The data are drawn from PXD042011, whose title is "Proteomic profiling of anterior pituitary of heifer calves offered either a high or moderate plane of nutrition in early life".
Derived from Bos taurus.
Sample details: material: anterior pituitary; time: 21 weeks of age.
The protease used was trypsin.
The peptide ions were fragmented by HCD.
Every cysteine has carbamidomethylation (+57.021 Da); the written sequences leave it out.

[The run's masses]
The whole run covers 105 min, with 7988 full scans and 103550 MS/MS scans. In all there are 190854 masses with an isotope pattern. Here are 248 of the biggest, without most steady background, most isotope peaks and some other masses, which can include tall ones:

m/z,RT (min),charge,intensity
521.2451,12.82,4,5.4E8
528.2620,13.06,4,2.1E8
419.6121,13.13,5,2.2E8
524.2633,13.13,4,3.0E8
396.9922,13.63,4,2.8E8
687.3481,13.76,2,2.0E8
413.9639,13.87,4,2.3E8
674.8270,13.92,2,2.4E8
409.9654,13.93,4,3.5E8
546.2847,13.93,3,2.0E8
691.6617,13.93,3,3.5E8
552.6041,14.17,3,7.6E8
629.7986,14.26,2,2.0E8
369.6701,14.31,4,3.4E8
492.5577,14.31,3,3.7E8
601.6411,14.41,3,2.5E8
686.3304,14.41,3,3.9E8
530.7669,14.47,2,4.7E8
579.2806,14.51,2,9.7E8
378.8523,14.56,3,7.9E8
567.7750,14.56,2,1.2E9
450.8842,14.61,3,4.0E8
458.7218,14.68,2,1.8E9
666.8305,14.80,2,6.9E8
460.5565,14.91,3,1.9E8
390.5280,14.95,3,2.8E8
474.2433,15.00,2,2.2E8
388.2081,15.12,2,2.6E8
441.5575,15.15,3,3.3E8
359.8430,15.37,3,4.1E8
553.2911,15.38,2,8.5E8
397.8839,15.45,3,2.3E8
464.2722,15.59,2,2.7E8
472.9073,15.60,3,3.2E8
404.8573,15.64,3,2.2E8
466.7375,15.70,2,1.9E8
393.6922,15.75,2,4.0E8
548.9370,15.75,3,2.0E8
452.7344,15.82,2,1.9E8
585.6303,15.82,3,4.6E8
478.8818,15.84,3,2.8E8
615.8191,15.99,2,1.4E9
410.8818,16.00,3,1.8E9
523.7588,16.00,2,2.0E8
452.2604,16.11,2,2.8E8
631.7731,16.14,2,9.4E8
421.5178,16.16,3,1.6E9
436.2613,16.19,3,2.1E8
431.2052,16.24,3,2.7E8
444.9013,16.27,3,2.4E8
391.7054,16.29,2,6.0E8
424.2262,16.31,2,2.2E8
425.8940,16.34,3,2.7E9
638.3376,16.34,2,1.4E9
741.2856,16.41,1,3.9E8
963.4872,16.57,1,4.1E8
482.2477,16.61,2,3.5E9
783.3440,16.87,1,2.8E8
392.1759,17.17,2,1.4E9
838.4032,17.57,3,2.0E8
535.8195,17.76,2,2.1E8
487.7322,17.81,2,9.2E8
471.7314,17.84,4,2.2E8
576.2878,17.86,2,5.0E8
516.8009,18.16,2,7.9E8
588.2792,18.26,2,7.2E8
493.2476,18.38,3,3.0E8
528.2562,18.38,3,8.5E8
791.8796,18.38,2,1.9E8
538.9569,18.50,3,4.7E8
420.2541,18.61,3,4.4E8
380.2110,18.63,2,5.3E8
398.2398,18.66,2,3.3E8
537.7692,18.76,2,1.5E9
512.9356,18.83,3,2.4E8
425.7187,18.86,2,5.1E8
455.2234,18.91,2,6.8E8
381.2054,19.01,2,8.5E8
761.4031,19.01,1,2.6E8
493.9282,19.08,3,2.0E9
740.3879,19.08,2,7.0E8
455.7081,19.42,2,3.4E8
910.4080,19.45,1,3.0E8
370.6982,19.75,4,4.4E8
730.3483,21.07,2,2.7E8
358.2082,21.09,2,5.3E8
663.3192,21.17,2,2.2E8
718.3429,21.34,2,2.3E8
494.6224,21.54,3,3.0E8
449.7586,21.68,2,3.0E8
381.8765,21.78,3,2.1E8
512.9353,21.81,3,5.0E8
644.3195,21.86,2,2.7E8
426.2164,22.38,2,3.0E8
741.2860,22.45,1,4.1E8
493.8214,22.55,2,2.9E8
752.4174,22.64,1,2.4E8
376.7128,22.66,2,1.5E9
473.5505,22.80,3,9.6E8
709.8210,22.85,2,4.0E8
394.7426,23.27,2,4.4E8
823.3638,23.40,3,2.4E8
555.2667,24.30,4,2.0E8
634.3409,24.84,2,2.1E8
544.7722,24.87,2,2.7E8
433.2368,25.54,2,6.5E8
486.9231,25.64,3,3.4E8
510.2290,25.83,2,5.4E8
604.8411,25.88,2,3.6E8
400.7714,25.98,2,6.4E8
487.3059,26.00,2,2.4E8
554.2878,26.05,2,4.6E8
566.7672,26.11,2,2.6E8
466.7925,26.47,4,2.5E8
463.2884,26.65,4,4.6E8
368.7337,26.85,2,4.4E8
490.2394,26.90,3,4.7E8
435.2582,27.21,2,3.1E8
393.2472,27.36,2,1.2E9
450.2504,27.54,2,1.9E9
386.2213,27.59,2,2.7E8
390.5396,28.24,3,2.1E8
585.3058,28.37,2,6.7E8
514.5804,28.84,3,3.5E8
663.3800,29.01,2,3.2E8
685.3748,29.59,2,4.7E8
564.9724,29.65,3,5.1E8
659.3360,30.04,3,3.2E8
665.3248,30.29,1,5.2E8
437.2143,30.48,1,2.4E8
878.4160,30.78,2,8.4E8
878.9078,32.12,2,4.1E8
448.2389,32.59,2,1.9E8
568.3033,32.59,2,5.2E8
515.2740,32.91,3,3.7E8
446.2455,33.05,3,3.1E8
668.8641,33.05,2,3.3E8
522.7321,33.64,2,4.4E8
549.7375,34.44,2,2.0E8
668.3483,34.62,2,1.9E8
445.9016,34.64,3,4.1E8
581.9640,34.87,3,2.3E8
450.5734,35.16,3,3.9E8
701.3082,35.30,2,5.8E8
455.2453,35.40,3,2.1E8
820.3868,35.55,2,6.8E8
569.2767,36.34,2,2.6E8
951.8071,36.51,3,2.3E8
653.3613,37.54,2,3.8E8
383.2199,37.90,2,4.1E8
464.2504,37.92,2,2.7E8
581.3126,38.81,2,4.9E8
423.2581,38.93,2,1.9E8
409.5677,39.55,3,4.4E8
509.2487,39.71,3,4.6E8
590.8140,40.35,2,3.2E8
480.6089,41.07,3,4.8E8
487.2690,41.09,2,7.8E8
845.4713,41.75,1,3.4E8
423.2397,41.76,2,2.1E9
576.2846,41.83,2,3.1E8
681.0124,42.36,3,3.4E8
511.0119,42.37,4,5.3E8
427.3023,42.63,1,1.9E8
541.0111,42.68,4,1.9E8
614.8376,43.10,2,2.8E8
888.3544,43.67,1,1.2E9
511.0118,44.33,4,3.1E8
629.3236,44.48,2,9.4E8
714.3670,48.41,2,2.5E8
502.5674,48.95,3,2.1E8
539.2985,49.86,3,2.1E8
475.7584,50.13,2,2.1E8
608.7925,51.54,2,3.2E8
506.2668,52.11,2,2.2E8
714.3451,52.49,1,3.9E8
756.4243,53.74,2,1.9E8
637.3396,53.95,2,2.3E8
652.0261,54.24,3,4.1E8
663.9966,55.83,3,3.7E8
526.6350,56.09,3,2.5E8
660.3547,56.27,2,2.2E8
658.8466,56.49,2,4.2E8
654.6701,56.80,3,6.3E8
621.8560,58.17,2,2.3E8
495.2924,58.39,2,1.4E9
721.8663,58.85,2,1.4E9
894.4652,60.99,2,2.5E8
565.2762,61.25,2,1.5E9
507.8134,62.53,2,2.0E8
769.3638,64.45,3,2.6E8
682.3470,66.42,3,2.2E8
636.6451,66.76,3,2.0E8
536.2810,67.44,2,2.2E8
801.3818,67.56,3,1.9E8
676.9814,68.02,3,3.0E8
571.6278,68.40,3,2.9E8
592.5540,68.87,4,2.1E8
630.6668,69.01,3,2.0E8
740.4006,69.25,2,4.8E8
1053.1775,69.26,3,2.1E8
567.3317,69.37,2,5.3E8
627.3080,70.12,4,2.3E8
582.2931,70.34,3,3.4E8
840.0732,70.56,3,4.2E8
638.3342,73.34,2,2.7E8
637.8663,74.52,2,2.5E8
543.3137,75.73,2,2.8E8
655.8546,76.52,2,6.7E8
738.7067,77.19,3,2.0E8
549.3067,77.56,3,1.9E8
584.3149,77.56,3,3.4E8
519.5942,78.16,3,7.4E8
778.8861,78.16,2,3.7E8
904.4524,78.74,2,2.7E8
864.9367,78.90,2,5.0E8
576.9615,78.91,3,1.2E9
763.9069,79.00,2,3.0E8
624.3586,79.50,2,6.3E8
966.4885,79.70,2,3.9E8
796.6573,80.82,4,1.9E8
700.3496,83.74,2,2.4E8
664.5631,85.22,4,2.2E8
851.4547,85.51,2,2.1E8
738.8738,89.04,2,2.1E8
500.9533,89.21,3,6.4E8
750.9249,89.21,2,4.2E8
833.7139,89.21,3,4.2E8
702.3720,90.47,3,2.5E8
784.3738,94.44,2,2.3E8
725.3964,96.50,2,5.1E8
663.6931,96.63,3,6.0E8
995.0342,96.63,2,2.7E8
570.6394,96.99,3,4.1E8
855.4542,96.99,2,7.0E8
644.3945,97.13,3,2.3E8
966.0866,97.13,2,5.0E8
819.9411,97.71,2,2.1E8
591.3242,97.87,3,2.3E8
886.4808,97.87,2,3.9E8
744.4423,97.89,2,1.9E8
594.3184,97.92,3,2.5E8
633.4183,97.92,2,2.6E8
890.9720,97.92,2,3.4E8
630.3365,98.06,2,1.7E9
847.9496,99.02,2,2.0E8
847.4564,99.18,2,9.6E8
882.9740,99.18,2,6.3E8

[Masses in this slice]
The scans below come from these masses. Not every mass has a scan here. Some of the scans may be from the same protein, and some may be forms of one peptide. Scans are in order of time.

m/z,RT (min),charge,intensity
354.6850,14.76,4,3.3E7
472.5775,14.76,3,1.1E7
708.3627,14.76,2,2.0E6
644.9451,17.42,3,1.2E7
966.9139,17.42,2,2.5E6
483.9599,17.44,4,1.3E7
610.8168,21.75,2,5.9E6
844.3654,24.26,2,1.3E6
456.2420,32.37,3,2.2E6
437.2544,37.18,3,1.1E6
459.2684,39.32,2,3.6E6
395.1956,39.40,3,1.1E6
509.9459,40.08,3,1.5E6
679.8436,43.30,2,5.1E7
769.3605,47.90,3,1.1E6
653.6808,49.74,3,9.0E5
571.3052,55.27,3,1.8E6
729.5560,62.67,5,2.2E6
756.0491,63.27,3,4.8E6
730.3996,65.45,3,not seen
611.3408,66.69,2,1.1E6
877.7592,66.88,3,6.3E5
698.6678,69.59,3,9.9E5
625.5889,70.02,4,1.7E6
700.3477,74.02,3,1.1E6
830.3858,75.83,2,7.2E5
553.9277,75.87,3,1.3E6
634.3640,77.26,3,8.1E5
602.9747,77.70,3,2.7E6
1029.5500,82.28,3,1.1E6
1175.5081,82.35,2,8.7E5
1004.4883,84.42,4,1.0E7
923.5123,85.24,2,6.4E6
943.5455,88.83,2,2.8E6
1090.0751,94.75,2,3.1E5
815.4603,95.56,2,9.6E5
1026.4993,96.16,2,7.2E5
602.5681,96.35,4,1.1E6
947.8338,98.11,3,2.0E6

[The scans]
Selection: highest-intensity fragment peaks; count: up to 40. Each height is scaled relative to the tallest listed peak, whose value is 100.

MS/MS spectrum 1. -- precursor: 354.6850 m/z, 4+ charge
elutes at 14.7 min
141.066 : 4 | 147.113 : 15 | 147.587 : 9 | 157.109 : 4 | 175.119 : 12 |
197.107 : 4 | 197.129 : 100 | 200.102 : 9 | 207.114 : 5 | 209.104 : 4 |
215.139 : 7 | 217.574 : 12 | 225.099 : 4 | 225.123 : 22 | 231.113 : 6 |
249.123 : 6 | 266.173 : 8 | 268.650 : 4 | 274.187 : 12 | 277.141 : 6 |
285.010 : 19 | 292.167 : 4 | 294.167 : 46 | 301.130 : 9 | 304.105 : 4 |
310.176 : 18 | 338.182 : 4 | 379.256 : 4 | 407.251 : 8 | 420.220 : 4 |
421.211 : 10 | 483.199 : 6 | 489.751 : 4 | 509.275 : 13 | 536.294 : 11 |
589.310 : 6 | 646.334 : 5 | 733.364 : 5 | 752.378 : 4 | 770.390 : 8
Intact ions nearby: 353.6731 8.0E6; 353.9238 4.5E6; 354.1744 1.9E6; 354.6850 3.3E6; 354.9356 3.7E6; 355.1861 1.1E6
Best hit: RHLEFSHAQYK
Certainty: 99%
Peak labels: y1 = 147.113, y2 = 310.176, y4 = 509.275, y5 = 646.334, y6 = 733.364, b2 = 294.167, b2 2+ = 147.587, b3 = 407.251, b4 = 536.294, b4 2+ = 268.650, b6 = 770.390, b8 2+ = 489.751, y2-H2O = 292.167, y3-NH3 = 421.211, b2-NH3 = 277.141, b6-H2O = 752.378, a2 = 266.173, a3 = 379.256

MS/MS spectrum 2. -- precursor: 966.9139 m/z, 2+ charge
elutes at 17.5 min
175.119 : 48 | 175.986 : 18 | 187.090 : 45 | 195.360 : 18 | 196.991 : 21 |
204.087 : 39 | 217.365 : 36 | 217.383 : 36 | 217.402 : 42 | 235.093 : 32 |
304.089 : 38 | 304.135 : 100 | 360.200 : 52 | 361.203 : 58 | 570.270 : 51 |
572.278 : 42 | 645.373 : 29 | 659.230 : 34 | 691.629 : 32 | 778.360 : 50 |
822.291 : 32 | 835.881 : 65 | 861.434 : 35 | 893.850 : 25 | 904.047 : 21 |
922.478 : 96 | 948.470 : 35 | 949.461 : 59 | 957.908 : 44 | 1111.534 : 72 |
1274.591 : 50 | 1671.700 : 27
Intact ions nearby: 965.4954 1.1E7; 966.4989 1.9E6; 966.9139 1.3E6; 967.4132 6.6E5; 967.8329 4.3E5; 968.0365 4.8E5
Best hit: MMN(+0.98)GSHYSYSENRVEK
Certainty: 90%
Peak labels: y5 = 645.373, y7 = 861.434, y9 = 1111.534, y10 = 1274.591, y13 2+ = 778.360, y14 2+ = 835.881, b6 = 659.230, b7 = 822.291, b15 2+ = 893.850, a2 = 235.093, p-H2O 2+ = 957.908

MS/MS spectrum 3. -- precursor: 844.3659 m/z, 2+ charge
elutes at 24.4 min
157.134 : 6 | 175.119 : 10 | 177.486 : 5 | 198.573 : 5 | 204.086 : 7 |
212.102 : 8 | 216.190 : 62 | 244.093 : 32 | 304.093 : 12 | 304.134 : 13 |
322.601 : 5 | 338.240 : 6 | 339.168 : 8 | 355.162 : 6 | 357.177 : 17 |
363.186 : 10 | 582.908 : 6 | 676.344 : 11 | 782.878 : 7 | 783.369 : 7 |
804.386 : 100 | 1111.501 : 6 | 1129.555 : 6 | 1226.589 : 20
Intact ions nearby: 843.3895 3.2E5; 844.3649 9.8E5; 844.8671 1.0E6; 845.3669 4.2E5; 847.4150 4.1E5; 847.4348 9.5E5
Best hit: unidentified

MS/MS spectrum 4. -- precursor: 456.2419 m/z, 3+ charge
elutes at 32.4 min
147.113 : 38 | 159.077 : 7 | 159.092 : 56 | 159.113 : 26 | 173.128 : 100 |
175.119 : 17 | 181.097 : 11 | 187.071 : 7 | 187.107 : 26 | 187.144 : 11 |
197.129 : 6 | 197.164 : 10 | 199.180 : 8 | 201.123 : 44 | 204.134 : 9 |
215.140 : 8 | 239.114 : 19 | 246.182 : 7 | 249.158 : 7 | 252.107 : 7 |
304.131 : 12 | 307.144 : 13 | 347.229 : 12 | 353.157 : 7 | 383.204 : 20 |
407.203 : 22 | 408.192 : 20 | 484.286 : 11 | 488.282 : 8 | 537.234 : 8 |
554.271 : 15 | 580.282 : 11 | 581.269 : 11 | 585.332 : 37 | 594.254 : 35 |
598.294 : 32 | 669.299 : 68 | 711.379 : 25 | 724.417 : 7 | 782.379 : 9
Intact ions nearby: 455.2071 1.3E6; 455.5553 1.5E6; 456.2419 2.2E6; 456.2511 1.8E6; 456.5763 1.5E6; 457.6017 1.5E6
Best hit: RYSFDITHTVK
Certainty: 99%
Peak labels: y1 = 147.113, y2 = 246.182, y3 = 347.229, y4 = 484.286, y5 = 585.332, b3 = 407.203, b4 = 554.271, b5 = 669.299, b6 = 782.379

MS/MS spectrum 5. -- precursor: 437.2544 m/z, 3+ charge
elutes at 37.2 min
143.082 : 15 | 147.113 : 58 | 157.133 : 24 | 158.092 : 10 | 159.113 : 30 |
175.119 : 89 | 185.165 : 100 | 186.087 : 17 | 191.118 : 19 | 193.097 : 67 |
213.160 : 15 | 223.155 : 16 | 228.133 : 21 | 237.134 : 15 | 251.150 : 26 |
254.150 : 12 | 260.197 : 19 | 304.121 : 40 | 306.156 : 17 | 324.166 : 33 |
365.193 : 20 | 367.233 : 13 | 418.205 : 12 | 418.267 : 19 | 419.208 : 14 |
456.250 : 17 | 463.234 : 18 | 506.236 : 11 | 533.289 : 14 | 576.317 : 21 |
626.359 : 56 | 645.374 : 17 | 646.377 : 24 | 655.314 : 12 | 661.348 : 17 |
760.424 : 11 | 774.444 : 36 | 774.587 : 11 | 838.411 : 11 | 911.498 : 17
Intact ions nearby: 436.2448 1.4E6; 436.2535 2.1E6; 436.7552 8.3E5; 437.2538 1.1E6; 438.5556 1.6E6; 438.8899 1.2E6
Best hit: IVSVHLQDSALK
Certainty: 99%
Peak labels: y1 = 147.113, y2 = 260.197, y4 = 418.267, y5 = 533.289, y6 = 661.348, y7 = 774.444, y8 = 911.498, y8 2+ = 456.250, b2 = 213.160, b7-NH3 = 760.424, a2 = 185.165, int. SVH-H2O = 306.156, int. SVH = 324.166

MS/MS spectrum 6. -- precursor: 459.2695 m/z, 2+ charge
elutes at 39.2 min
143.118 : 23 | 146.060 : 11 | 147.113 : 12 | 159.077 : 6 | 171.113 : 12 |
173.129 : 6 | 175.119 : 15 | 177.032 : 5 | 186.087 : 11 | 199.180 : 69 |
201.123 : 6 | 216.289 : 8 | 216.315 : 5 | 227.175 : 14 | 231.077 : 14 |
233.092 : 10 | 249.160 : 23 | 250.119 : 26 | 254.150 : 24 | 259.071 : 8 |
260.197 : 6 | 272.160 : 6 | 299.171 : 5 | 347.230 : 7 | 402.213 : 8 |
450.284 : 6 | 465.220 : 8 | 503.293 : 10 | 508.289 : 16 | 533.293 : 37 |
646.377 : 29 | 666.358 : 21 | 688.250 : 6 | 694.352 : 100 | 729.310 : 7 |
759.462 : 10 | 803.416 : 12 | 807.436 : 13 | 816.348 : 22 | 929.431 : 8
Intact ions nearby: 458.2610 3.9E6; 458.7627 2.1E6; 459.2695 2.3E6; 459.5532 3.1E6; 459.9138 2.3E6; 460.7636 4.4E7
Best hit: GTLLGESLK
Certainty: 99%
Peak labels: y1 = 147.113, y2 = 260.197, y3 = 347.230, y5 = 533.293, y6 = 646.377, y7 = 759.462, b2 = 159.077, b3 = 272.160, b3-H2O = 254.150

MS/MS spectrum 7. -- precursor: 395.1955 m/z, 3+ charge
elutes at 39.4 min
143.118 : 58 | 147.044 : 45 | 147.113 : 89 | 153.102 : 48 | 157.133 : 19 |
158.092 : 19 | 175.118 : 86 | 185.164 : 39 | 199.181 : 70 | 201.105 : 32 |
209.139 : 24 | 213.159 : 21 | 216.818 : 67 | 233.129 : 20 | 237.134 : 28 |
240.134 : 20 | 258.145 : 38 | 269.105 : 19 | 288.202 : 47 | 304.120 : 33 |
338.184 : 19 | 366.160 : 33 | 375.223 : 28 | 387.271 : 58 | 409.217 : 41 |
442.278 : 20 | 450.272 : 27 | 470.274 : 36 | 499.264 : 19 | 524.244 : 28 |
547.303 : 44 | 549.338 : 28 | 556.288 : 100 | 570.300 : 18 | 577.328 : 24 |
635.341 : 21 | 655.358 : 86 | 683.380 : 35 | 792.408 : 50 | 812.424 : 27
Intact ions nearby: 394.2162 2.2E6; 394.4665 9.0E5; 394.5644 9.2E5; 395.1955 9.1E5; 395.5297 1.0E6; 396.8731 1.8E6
Best hit: YPMHVFAYR
Certainty: 99%
Peak labels: y1 = 175.118, y2 = 338.184, y3 = 409.217, y4 = 556.288, y5 = 655.358, y6 = 792.408, y1-NH3 = 158.092, a2 = 233.129, int. PMH = 366.160

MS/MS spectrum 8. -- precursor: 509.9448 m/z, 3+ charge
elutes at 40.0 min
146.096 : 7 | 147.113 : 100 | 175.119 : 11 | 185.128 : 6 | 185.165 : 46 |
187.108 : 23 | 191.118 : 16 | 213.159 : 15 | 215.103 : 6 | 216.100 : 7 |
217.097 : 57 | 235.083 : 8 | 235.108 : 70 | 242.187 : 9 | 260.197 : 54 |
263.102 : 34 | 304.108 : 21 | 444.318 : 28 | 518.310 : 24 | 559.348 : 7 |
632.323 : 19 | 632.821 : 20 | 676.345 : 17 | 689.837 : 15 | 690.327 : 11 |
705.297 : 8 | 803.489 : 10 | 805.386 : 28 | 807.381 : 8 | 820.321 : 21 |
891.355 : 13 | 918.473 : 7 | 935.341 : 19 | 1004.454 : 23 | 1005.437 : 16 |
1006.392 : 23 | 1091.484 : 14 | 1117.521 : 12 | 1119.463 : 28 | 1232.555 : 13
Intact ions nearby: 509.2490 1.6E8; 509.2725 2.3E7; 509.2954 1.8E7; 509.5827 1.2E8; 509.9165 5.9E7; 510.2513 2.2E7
Best hit: unidentified

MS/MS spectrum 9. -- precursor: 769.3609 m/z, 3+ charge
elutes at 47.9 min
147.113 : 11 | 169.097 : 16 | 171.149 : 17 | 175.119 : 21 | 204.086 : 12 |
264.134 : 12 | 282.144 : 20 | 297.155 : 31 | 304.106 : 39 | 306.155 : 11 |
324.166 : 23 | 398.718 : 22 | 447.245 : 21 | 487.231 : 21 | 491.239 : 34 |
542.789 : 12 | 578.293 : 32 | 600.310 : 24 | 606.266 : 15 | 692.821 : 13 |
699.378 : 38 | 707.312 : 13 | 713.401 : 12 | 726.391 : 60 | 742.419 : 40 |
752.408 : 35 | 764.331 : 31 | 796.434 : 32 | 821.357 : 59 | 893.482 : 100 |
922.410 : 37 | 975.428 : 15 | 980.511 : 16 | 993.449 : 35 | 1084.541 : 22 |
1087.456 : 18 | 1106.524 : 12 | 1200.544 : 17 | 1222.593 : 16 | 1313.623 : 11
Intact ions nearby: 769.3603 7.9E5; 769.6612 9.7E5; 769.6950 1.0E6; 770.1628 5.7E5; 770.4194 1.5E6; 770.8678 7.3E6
Best hit: VVCFNHDNTLLATGGTDGCVR
Certainty: 99%
Peak labels: y1 = 175.119, y4 = 491.239, y5 = 606.266, y6 = 707.312, y7 = 764.331, y8 = 821.357, y9 = 922.410, y10 = 993.449, y11 = 1106.524, b9 = 1087.456, b10 = 1200.544, b11 = 1313.623, y10-H2O = 975.428, a2 = 171.149

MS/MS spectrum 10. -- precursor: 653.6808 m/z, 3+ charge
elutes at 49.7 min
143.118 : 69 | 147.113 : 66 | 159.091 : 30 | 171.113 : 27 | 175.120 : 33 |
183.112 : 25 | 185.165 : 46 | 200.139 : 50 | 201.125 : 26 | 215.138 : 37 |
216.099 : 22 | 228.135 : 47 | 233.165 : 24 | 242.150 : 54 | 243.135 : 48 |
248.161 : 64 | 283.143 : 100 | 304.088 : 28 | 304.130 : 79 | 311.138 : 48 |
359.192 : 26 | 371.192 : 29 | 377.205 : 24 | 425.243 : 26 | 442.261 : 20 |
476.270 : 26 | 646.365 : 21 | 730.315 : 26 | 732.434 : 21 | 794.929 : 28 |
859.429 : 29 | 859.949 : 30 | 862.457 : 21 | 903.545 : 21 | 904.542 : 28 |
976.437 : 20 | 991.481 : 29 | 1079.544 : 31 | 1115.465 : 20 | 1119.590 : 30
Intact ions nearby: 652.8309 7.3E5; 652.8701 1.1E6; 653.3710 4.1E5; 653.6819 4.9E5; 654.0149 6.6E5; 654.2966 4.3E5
Best hit: AGIEVQEIKESEAVVETK
Certainty: 99%
Peak labels: y1 = 147.113, y2 = 248.161, y3 = 377.205, y4 = 476.270, y6 = 646.365, y8 = 862.457, y9 = 991.481, y10 = 1119.590, y14 2+ = 794.929, b3 = 242.150, b4 = 371.192, y3-H2O = 359.192

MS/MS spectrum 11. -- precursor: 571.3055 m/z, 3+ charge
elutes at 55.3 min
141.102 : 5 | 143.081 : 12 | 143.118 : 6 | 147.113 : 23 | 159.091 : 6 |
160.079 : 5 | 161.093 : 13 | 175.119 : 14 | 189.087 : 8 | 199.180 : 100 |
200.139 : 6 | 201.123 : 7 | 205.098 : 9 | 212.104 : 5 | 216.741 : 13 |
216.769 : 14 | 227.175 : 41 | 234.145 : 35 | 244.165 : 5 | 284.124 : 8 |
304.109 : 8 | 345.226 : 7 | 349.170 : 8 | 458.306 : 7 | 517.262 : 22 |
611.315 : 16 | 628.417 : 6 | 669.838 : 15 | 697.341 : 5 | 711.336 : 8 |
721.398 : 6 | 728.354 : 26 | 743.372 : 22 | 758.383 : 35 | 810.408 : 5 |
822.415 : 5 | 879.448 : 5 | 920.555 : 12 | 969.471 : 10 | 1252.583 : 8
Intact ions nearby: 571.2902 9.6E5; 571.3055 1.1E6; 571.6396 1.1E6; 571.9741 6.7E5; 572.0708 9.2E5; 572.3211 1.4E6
Best hit: LIFPERIDPNPADSK
Certainty: 99%
Peak labels: y1 = 147.113, y2 = 234.145, y3 = 349.170, y5 = 517.262, y7 = 728.354, y12 2+ = 669.838, y13 2+ = 743.372, b2 = 227.175, y7-NH3 = 711.336, a2 = 199.180, int. PN = 212.104, int. PAD = 284.124, int. PERID = 611.315

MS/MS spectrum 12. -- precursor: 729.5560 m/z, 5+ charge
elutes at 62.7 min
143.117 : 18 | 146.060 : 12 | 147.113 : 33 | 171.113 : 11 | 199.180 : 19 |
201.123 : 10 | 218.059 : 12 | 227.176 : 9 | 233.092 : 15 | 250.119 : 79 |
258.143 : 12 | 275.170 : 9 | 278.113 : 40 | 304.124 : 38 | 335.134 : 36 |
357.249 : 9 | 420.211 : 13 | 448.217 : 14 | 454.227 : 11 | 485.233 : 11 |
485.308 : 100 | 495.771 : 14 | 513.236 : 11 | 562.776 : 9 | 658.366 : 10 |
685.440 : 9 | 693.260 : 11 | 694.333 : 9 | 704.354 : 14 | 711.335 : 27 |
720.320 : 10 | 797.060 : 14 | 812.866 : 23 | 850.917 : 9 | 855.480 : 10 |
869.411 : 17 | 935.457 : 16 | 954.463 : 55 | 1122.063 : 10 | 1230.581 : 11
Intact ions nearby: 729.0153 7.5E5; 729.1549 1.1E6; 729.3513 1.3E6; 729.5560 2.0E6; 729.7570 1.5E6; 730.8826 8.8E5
Best hit: KSGAETHQEGVEFSVENLHEVQTDFSRDPLQK picked at isotope +2
Certainty: 85%
Could also be: another sequence or form 15%
Peak labels: y1 = 147.113, y2 = 275.170, y4 = 485.308, y8 2+ = 495.771, y20 3+ = 797.060, b7 = 711.335, b8 2+ = 420.211, b10 2+ = 513.236, b11 2+ = 562.776, y2-NH3 = 258.143, int. DPLQ = 454.227

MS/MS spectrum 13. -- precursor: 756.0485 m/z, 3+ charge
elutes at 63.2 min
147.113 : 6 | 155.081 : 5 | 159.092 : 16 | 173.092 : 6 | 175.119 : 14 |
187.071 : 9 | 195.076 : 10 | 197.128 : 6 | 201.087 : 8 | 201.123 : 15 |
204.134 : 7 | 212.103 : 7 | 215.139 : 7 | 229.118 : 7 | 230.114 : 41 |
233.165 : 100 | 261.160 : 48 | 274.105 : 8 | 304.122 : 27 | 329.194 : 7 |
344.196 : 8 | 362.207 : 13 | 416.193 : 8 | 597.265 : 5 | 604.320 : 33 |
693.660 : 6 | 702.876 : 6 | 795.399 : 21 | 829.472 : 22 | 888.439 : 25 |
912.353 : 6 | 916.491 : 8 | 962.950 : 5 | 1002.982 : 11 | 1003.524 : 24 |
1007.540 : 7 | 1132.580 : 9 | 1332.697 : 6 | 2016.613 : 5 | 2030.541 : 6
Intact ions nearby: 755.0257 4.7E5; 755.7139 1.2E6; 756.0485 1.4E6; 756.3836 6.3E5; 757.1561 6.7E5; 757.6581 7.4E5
Best hit: FITQWGEASLESSPKPGQFR picked at isotope +1
Certainty: 99%
Peak labels: y1 = 175.119, y5 = 604.320, y7 = 829.472, y8 = 916.491, y9 = 1003.524, y10 = 1132.580, y12 = 1332.697, y15 2+ = 795.399, y16 2+ = 888.439, y18 2+ = 1002.982, b2 = 261.160, b3 = 362.207, b3-H2O = 344.196, a2 = 233.165, int. PG = 155.081, int. EA-CO = 173.092, int. GE = 187.071, int. IT-H2O = 197.128, int. EA = 201.087, int. SL = 201.123, int. TQ-H2O = 212.103, int. IT = 215.139, int. TQ = 230.114, int. TQW = 416.193, imm W = 159.092

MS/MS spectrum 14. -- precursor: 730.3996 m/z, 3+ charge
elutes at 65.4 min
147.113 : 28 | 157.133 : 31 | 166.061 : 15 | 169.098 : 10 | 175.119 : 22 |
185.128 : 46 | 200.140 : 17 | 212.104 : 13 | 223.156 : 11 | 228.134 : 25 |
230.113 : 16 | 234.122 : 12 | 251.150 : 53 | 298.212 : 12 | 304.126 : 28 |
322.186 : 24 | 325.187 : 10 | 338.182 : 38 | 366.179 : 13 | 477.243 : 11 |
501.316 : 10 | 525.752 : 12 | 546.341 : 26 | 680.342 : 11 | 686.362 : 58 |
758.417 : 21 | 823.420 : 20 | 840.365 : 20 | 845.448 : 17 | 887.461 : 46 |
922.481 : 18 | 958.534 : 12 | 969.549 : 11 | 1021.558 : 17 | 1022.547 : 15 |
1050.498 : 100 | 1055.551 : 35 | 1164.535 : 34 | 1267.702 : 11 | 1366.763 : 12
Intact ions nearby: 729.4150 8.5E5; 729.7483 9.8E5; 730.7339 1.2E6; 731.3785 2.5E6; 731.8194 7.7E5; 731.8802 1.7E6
Best hit: RYILPDEPAIVVHPNWAAK
Certainty: 99%
Peak labels: y1 = 147.113, y6 = 686.362, y7 = 823.420, y8 = 922.481, y9 = 1021.558, b4 = 546.341, b6 = 758.417, b7 = 887.461, b9 = 1055.551, b11 = 1267.702, b12 = 1366.763, y2-H2O = 200.140

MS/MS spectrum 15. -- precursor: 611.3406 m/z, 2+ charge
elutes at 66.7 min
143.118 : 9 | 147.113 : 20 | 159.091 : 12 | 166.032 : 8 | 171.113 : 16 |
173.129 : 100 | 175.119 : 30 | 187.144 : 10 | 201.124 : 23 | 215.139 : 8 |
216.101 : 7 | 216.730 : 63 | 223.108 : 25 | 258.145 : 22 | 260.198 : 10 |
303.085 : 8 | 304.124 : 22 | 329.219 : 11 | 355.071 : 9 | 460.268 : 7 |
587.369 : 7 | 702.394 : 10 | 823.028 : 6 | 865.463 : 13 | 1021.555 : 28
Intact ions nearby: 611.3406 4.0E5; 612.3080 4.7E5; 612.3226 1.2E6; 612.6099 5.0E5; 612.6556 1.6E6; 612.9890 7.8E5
Best hit: SIGVYDVVELK
Certainty: 99%
Peak labels: y1 = 147.113, y2 = 260.198, y5 = 587.369, y6 = 702.394, y7 = 865.463, y9 = 1021.555, b2 = 201.124, b3 = 258.145, a2 = 173.129, int. IG-CO = 143.118, int. IG = 171.113

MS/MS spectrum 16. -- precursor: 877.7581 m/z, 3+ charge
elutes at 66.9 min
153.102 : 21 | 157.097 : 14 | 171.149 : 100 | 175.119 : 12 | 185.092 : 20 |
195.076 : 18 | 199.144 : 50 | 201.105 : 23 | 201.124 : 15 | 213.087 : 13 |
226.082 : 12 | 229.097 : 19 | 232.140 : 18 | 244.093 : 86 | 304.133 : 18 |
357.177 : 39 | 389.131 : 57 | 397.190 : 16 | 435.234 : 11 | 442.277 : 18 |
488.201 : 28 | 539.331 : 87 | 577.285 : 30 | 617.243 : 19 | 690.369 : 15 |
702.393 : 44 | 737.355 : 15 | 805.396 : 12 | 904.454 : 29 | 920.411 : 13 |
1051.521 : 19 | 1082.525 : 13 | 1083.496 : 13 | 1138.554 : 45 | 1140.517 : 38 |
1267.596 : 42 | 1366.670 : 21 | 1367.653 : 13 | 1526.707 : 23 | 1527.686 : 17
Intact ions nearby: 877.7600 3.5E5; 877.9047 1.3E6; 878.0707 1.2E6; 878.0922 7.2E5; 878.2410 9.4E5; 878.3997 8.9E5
Best hit: DQLVTQLHWQENGPTFSNTPYR
Certainty: 90%
Peak labels: y1 = 175.119, y3 = 435.234, y6 = 737.355, y9 = 1082.525, b2 = 244.093, b3 = 357.177, b2-H2O = 226.082

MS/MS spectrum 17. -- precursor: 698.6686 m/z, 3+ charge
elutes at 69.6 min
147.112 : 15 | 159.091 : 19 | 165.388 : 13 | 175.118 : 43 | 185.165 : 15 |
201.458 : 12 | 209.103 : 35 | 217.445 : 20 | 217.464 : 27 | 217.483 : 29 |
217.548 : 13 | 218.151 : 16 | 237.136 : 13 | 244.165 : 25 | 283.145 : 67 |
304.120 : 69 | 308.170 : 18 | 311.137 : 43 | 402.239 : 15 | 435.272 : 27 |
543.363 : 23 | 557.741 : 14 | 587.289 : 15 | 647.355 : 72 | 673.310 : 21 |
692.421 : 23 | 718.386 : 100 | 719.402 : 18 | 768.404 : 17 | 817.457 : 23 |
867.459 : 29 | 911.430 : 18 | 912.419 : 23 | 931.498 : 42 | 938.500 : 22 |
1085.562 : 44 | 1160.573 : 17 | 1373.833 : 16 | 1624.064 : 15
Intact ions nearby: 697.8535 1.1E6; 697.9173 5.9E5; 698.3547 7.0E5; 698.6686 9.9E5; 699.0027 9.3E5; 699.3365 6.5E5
Best hit: HAVSFMTCTQNVAPDIFR
Certainty: 99%
Peak labels: y1 = 175.118, y3 = 435.272, y5 = 647.355, y6 = 718.386, y7 = 817.457, y8 = 931.498, b2 = 209.103, b3 = 308.170, b6 = 673.310

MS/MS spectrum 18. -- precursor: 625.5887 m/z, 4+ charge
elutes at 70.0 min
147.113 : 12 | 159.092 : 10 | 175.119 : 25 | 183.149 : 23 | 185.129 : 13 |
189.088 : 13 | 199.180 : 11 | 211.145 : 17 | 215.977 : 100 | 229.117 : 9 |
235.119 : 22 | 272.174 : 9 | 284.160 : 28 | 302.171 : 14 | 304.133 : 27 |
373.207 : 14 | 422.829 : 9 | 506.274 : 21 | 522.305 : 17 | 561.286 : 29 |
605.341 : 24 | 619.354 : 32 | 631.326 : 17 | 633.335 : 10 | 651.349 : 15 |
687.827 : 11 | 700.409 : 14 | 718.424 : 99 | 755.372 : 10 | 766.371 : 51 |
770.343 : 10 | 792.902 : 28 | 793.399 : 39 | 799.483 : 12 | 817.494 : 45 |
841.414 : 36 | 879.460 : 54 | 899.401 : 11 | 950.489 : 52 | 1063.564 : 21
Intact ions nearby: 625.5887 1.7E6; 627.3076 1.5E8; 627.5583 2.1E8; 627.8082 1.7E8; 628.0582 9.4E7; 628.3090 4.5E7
Best hit: VPHSLALVPPLGQLCVADRENGR picked at isotope +1
Certainty: 90%
Peak labels: y1 = 175.119, y5 = 631.326, y12 2+ = 687.827, y14 2+ = 792.902, y15 3+ = 561.286, b6 = 605.341, b7 = 718.424, b8 = 817.494, b7-H2O = 700.409, b8-H2O = 799.483, int. PHSLA = 506.274, int. PHSLAL = 619.354, y14 2+ isotope = 793.399

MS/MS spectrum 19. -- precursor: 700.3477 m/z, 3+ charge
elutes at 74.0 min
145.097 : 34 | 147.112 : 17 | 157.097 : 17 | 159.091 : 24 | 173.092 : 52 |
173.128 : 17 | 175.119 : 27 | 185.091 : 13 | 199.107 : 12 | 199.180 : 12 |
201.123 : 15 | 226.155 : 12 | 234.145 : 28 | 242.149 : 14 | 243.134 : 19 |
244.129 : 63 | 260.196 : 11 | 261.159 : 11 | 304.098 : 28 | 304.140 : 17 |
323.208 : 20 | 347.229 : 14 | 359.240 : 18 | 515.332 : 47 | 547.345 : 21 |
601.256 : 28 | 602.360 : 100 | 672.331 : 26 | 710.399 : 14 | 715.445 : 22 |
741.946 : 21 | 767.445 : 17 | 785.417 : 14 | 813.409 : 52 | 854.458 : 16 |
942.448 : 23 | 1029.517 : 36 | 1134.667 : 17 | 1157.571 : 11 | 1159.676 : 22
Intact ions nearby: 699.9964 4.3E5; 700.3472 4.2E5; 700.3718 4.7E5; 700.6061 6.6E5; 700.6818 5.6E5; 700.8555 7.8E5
Best hit: REEEGVLEQGDFYSLLSK
Certainty: 99%
Peak labels: y1 = 147.112, y2 = 234.145, y3 = 347.229, y5 = 547.345, y6 = 710.399, y9 = 1029.517, y10 = 1157.571, b5 = 601.256, b7 = 813.409, b8 = 942.448, a7 = 785.417
Probable second peptide in the scan: DKDDQEWESPSPPKPTVFISGVIAR [z=4] - y1 = 175.119, b2 = 244.129, y3 = 359.240, y5 = 515.332, y6 = 602.360, y7 = 715.445, y11 = 1159.676

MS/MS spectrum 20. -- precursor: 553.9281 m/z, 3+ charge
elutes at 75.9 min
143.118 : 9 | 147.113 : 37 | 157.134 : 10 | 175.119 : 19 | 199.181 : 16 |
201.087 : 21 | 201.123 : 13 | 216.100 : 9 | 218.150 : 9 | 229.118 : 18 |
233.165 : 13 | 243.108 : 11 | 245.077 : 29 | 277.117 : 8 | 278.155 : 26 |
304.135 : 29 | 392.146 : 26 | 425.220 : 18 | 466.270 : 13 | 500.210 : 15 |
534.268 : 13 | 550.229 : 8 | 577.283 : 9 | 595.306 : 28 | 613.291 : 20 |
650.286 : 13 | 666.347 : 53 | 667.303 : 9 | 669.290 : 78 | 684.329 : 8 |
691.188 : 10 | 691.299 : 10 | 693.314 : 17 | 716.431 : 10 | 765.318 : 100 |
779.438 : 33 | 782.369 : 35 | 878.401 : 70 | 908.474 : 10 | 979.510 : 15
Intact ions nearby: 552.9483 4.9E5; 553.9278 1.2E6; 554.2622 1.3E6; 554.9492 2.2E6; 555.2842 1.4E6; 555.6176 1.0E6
Best hit: SQRYDDLIDEFMK
Certainty: 99%
Peak labels: y1 = 147.113, y2 = 278.155, y3 = 425.220, y5 = 669.290, y6 = 782.369, b2 = 216.100, b5 = 650.286, b6 = 765.318, b7 = 878.401, int. DL-CO = 201.123, int. DL = 229.118, int. DE = 245.077, int. EF = 277.117, int. DEF = 392.146, int. RYDD = 550.229

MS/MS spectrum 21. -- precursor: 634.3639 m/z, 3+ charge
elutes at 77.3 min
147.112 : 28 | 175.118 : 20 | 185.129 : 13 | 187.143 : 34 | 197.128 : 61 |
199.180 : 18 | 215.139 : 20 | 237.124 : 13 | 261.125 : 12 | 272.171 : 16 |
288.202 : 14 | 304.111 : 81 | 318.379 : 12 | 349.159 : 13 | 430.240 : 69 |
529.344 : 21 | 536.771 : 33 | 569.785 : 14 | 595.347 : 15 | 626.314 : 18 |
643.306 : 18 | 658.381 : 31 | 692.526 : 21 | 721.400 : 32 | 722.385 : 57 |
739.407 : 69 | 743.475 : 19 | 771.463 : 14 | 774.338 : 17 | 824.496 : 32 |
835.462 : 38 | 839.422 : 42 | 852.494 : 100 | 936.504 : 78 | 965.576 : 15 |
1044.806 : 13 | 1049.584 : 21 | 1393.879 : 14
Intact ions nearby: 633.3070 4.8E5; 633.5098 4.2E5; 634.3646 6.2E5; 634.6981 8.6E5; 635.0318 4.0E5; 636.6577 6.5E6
Best hit: VRIPEGSILTLDM(+15.99)LTVK
Certainty: 99%
Peak labels: y1 = 147.112, y6 = 722.385, y7 = 835.462, y8 = 936.504, y9 = 1049.584, b5 = 595.347, b7 = 739.407, b8 = 852.494, b9 = 965.576, b13 2+ = 721.400, y7-CH4SO = 771.463, a8 = 824.496

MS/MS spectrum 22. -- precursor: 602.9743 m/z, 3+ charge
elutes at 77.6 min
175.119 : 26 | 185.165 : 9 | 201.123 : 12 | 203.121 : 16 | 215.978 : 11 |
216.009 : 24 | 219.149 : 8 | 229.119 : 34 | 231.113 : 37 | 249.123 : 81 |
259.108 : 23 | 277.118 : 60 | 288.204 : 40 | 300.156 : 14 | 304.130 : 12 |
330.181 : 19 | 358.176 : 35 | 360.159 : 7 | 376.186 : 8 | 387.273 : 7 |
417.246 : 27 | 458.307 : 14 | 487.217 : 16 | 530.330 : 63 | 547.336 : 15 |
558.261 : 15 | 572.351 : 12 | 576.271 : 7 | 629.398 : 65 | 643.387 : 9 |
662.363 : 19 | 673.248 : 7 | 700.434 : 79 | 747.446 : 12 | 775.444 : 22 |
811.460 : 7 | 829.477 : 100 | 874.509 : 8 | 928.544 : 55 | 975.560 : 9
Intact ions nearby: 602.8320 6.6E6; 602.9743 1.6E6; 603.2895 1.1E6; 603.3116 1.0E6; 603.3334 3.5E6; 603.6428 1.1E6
Best hit: LPMDEEAFVIDFKPR
Certainty: 90%
Peak labels: y1 = 175.119, y4 = 547.336, y5 = 662.363, y6 = 775.444, y7 = 874.509
Probable second peptide in the scan: EFVEAVLELR [z=2] - b2 = 277.118, y2 = 288.204, b3 = 376.186, y3 = 417.246, y4 = 530.330, y5 = 629.398, y6 = 700.434, y7 = 829.477, y8 = 928.544

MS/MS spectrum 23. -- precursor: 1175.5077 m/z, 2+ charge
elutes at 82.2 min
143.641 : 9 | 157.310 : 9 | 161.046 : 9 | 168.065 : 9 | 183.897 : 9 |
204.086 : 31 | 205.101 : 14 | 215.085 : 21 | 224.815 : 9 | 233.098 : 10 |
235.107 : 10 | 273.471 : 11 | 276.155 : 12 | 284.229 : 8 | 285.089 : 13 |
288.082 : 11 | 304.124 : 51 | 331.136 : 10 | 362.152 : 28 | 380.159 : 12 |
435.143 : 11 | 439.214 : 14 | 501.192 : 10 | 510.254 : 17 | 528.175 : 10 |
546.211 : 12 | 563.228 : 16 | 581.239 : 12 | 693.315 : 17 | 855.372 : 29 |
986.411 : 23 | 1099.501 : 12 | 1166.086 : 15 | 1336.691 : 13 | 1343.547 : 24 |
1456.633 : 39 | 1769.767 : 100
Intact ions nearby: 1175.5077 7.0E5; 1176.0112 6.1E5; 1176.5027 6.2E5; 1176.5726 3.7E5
Best hit: MTFSNPSELDELMSEEAYEK
Certainty: 99%
Peak labels: y2 = 276.155, y3 = 439.214, y4 = 510.254, y7 = 855.372, y8 = 986.411, y9 = 1099.501, y11 = 1343.547, y12 = 1456.633, y15 = 1769.767, b2 = 233.098, b3 = 380.159, b5 = 581.239, b2-H2O = 215.085, b3-H2O = 362.152, b5-H2O = 563.228, a2 = 205.101, int. FS = 235.107

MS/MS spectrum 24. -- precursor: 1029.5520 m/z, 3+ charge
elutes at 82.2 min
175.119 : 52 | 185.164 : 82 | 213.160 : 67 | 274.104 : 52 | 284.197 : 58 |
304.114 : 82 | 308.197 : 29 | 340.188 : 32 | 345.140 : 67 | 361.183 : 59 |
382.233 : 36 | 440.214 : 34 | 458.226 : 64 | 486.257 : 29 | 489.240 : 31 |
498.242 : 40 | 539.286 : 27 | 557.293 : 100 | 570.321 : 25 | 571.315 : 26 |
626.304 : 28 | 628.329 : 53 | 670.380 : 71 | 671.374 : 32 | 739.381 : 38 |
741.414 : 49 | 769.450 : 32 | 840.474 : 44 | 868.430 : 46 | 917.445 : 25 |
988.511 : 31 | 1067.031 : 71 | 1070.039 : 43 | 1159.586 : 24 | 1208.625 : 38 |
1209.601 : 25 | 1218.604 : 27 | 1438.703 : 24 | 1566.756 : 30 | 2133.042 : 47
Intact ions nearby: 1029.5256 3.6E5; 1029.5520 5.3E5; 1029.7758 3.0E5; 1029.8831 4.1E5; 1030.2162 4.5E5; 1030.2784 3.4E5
Best hit: LVSGEAIVAIPELNIQQTNNIELQHGER picked at isotope +1
Certainty: 99%
Peak labels: y1 = 175.119, y3 = 361.183, y4 = 498.242, y5 = 626.304, y6 = 739.381, y7 = 868.430, y10 = 1209.601, y12 = 1438.703, y13 = 1566.756, y18 = 2133.042, y18 2+ = 1067.031, y21 2+ = 1208.625, b2 = 213.160, b5 = 486.257, b6 = 557.293, b7 = 670.380, b8 = 769.450, b9 = 840.474, b6-H2O = 539.286, a2 = 185.164, int. SGE = 274.104, int. AIV = 284.197, int. IPE = 340.188, int. SGEA = 345.140

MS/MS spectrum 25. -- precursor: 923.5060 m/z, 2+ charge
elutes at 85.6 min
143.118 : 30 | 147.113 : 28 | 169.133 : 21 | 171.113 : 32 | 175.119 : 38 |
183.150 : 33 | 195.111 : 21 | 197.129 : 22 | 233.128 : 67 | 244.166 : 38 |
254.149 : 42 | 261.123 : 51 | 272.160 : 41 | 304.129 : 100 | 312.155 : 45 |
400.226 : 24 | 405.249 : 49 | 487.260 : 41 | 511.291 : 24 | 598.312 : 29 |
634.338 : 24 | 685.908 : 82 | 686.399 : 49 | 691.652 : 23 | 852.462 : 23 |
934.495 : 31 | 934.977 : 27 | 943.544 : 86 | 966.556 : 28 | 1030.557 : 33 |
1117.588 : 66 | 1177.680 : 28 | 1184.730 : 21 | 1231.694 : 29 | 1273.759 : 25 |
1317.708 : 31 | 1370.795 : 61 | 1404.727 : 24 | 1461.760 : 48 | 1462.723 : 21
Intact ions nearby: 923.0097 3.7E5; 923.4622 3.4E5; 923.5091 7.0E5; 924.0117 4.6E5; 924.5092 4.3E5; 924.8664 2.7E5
Best hit: GLTLGSSLSSPVLFSPAGR
Certainty: 99%
Peak labels: y1 = 175.119, y4 = 400.226, y5 = 487.260, y6 = 634.338, y9 = 943.544, y10 = 1030.557, y11 = 1117.588, y13 = 1317.708, y14 = 1404.727, y15 = 1461.760, b2 = 171.113, b3 = 272.160, b3-H2O = 254.149, b6-H2O = 511.291, b7-H2O = 598.312, a2 = 143.118, a3 = 244.166, int. PV-CO = 169.133, int. PV = 197.129

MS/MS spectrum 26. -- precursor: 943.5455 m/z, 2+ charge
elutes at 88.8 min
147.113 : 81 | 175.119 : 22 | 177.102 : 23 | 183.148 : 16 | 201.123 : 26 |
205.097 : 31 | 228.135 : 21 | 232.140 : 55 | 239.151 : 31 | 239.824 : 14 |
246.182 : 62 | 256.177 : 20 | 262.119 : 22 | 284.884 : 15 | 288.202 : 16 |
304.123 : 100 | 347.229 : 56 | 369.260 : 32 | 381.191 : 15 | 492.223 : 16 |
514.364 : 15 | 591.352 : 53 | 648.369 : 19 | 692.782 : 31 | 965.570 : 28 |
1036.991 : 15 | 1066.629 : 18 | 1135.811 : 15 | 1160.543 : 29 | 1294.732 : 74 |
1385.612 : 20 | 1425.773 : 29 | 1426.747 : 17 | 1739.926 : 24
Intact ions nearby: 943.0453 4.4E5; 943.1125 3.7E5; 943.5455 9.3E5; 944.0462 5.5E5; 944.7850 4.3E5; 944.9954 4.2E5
Best hit: VRIPEGSILTLDMLTVK picked at isotope +1
Certainty: 99%
Peak labels: y1 = 147.113, y2 = 246.182, y3 = 347.229, y5 = 591.352, b2 = 256.177, b3 = 369.260, b9 = 965.570, b10 = 1066.629, b12 = 1294.732, b13 = 1425.773, b2-NH3 = 239.151, int. SI = 201.123

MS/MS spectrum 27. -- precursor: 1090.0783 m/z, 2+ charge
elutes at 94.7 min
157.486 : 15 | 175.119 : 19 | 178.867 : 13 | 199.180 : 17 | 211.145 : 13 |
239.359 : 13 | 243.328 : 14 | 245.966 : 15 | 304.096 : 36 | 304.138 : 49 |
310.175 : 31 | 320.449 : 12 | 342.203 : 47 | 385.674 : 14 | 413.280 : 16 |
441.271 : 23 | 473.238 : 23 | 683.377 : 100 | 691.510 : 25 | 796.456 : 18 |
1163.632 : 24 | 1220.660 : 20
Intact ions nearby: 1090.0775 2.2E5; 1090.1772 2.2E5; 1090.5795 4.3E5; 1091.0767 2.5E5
Best hit: LIDVFQDQGPNGVLPLYYK
Certainty: 90%
Peak labels: y2 = 310.175, y3 = 473.238, y5 = 683.377, y6 = 796.456, y10 = 1163.632, y11 = 1220.660, b3 = 342.203, b4 = 441.271, a2 = 199.180, int. LP = 211.145

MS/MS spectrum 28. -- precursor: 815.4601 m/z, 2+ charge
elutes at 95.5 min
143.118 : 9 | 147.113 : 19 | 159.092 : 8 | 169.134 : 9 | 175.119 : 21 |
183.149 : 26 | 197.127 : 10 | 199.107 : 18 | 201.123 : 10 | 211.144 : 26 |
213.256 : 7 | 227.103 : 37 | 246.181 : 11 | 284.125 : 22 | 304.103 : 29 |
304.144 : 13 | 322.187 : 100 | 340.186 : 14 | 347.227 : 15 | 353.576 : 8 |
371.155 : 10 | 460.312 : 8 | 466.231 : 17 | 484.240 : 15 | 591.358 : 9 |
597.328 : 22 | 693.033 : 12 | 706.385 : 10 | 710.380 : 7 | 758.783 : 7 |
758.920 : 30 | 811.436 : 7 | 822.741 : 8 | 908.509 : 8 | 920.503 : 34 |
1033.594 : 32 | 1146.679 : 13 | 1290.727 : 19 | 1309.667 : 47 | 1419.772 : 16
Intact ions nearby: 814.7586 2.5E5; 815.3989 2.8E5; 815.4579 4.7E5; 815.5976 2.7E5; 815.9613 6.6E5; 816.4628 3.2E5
Best hit: IPEGSILTLDMLTVK
Certainty: 99%
Peak labels: y1 = 147.113, y2 = 246.181, y3 = 347.227, y4 = 460.312, y5 = 591.358, y6 = 706.385, y8 = 920.503, y9 = 1033.594, y10 = 1146.679, y12 = 1290.727, y13 = 1419.772, y13 2+ = 710.380, y14 2+ = 758.920, b2 = 211.144, b3 = 340.186, b5 = 484.240, b6 = 597.328, b5-H2O = 466.231, a2 = 183.149, int. PE-CO = 199.107, int. SI = 201.123, int. PE = 227.103, int. PEG = 284.125, int. PEGS = 371.155

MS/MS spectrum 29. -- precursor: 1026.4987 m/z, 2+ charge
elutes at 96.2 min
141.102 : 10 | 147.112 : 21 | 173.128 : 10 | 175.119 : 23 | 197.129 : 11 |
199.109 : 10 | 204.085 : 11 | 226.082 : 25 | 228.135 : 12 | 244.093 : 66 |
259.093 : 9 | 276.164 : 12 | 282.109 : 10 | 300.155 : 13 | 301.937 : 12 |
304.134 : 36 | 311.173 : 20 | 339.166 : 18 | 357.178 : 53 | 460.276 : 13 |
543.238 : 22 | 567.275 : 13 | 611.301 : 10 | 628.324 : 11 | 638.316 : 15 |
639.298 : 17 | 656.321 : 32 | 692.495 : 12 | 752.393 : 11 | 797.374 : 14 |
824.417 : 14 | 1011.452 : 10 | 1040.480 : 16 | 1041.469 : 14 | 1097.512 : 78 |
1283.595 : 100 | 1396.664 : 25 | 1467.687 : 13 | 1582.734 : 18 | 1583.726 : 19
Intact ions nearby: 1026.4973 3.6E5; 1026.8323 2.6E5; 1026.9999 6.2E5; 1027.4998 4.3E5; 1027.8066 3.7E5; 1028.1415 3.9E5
Best hit: ENIIDAIWGSESNYEAIK
Certainty: 99%
Peak labels: y1 = 147.112, y4 = 460.276, y7 = 824.417, y9 = 1040.480, y10 = 1097.512, y11 = 1283.595, y12 = 1396.664, y13 = 1467.687, y14 = 1582.734, b2 = 244.093, b3 = 357.178, b6 = 656.321, b2-H2O = 226.082, b3-H2O = 339.166, b5-H2O = 567.275, b6-H2O = 638.316, b6-NH3 = 639.298, b7-NH3 = 752.393, int. NI = 228.135, int. IDA = 300.155, y14 isotope = 1583.726

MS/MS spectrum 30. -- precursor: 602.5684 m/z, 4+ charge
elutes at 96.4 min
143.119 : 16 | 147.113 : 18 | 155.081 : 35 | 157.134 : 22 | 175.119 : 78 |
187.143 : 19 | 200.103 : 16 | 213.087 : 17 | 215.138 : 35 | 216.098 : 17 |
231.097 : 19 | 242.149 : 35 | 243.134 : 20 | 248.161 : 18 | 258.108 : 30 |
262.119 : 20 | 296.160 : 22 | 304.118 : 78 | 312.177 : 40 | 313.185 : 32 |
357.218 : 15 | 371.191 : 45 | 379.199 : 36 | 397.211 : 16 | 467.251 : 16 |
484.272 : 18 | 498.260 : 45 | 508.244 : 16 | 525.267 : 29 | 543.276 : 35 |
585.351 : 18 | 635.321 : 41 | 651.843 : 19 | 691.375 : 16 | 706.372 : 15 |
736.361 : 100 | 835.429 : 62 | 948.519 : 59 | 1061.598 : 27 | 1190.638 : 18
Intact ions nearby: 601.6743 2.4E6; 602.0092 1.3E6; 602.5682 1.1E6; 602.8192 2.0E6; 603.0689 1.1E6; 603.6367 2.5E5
Best hit: QALTEFNTAIQEIIVTHWHR
Certainty: 99%
Peak labels: y1 = 175.119, y2 = 312.177, y3 = 498.260, y4 = 635.321, y5 = 736.361, y6 = 835.429, y7 = 948.519, y8 = 1061.598, y9 = 1190.638, b2 = 200.103, b3 = 313.185, b5 = 543.276, b3-NH3 = 296.160, b4-NH3 = 397.211, b5-H2O = 525.267, int. LT-CO = 187.143, int. TE-H2O = 213.087, int. LT = 215.138, int. NT = 216.098, int. TE = 231.097, int. IQ = 242.149, int. EI = 243.134, int. QE = 258.108, int. FN = 262.119, int. IQE = 371.191, int. IQEI = 484.272

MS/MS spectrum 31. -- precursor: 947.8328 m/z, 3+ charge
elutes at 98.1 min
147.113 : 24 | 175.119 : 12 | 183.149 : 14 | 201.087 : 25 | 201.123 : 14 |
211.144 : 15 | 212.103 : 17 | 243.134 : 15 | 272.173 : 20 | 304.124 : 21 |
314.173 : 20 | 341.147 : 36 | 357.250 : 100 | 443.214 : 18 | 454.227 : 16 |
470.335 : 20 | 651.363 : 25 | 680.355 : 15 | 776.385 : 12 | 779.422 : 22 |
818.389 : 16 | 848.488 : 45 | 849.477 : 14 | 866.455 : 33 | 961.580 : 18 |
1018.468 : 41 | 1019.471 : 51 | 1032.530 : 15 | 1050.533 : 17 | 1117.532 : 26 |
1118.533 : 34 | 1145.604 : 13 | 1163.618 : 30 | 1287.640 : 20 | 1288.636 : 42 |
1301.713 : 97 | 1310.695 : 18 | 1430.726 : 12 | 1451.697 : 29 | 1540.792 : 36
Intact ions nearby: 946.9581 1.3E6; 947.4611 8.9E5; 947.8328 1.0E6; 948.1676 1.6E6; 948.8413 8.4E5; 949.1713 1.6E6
Best hit: IANLMHVSPSLFTEPNEISQYLPIK
Certainty: 99%
Peak labels: y1 = 147.113, y3 = 357.250, y4 = 470.335, y7 = 848.488, y8 = 961.580, y11 = 1301.713, y11 2+ = 651.363, b6 = 680.355, b7 = 779.422, b8 = 866.455, b10 = 1050.533, b11 = 1163.618, b12 = 1310.695, b14 = 1540.792, b10-H2O = 1032.530, b11-H2O = 1145.604, int. LP-CO = 183.149, int. SL = 201.123, int. LP = 211.144, int. PN = 212.103, int. EI = 243.134, int. EPN = 341.147, int. PNEI = 454.227
Probable second peptide in the scan: AELEYGLVAEAEAEAAEK [z=2] - b2 = 201.087, b3 = 314.173, b4 = 443.214, b7 = 776.385, y8 = 818.389, y10 = 1018.468, y11 = 1117.532, y13 = 1287.640

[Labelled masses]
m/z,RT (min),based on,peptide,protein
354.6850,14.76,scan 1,RHLEFSHAQYK,NANS
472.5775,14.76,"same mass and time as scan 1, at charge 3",RHLEFSHAQYK,NANS
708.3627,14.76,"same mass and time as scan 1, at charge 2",RHLEFSHAQYK,NANS
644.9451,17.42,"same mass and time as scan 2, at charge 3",MMN(+0.98)GSHYSYSENRVEK,PARK7
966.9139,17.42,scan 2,MMN(+0.98)GSHYSYSENRVEK,PARK7
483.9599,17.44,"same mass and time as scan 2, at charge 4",MMN(+0.98)GSHYSYSENRVEK,PARK7
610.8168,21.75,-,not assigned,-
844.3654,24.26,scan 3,not assigned,-
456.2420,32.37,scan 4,RYSFDITHTVK,MANBA
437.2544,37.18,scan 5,IVSVHLQDSALK,HLCS
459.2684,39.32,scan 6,GTLLGESLK,TIPRL
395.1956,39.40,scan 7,YPMHVFAYR,PAM
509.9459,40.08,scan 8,not assigned,-
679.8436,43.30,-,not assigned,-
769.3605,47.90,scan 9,VVCFNHDNTLLATGGTDGCVR,PREB
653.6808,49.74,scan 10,AGIEVQEIKESEAVVETK,PAM
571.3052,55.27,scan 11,LIFPERIDPNPADSK,TIPRL
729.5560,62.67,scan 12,KSGAETHQEGVEFSVENLHEVQTDFSRDPLQK picked at isotope +2,PREB
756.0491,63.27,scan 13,FITQWGEASLESSPKPGQFR picked at isotope +1,PAM
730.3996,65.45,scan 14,RYILPDEPAIVVHPNWAAK,CCAR1
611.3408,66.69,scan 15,SIGVYDVVELK,CPSF7
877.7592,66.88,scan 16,DQLVTQLHWQENGPTFSNTPYR,PREB
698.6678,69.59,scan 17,HAVSFMTCTQNVAPDIFR,PAM
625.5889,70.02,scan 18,VPHSLALVPPLGQLCVADRENGR picked at isotope +1,PAM
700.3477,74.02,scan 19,REEEGVLEQGDFYSLLSK,PAM
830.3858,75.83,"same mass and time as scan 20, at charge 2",SQRYDDLIDEFMK,ME2
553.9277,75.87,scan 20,SQRYDDLIDEFMK,ME2
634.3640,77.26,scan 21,VRIPEGSILTLDM(+15.99)LTVK,NANS
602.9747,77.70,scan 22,LPMDEEAFVIDFKPR,PAM
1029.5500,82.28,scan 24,LVSGEAIVAIPELNIQQTNNIELQHGER picked at isotope +1,MANBA
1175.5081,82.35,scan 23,MTFSNPSELDELMSEEAYEK,GCSH
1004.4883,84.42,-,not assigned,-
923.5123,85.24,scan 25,GLTLGSSLSSPVLFSPAGR,NUP133
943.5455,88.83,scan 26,VRIPEGSILTLDMLTVK picked at isotope +1,NANS
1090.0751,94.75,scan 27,LIDVFQDQGPNGVLPLYYK,HLCS
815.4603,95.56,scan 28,IPEGSILTLDMLTVK,NANS
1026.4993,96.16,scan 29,ENIIDAIWGSESNYEAIK,NUP133
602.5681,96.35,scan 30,QALTEFNTAIQEIIVTHWHR,LACTB2
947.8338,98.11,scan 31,IANLMHVSPSLFTEPNEISQYLPIK,TIPRL

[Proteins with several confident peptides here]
- Scans 1, 21, 26 and 28: 3 peptides of N-acetylneuraminate-9-phosphate synthase (NANS, Q1RMX7). These scans cover residues 86-96 and 299-315 of its 359 residues.
- Scans 4 and 24: 2 peptides of Beta-mannosidase (MANBA, Q29444). These scans cover residues 125-135 and 246-273 of its 879 residues.
- Scans 5 and 27: 2 peptides of Holocarboxylase synthetase (HLCS, A0AAA9SJG9). These scans cover residues 164-175 and 793-811 of its 872 residues.
- Scans 6, 11 and 31: 3 peptides of TIP41-like protein (TIPRL, A0A3Q1MI24). These scans cover residues 118-126, 221-245 and 252-266 of its 272 residues.
- Scans 7, 10, 13, 17, 18, 19 and 22: 7 peptides of Peptidyl-glycine alpha-amidating monooxygenase (PAM, P10731). These scans cover residues 81-95, 227-235, 322-339, 379-396, 665-707 and 820-837 of its 972 residues.
- Scans 9, 12 and 16: 3 peptides of Prolactin regulatory element-binding protein (PREB, A0AAA9RV38). These scans cover residues 128-180 and 226-247 of its 456 residues.
- Scans 25 and 29: 2 peptides of Nuclear pore complex protein Nup133 (NUP133, F1MM55). These scans cover residues 36-54 and 318-335 of its 1175 residues.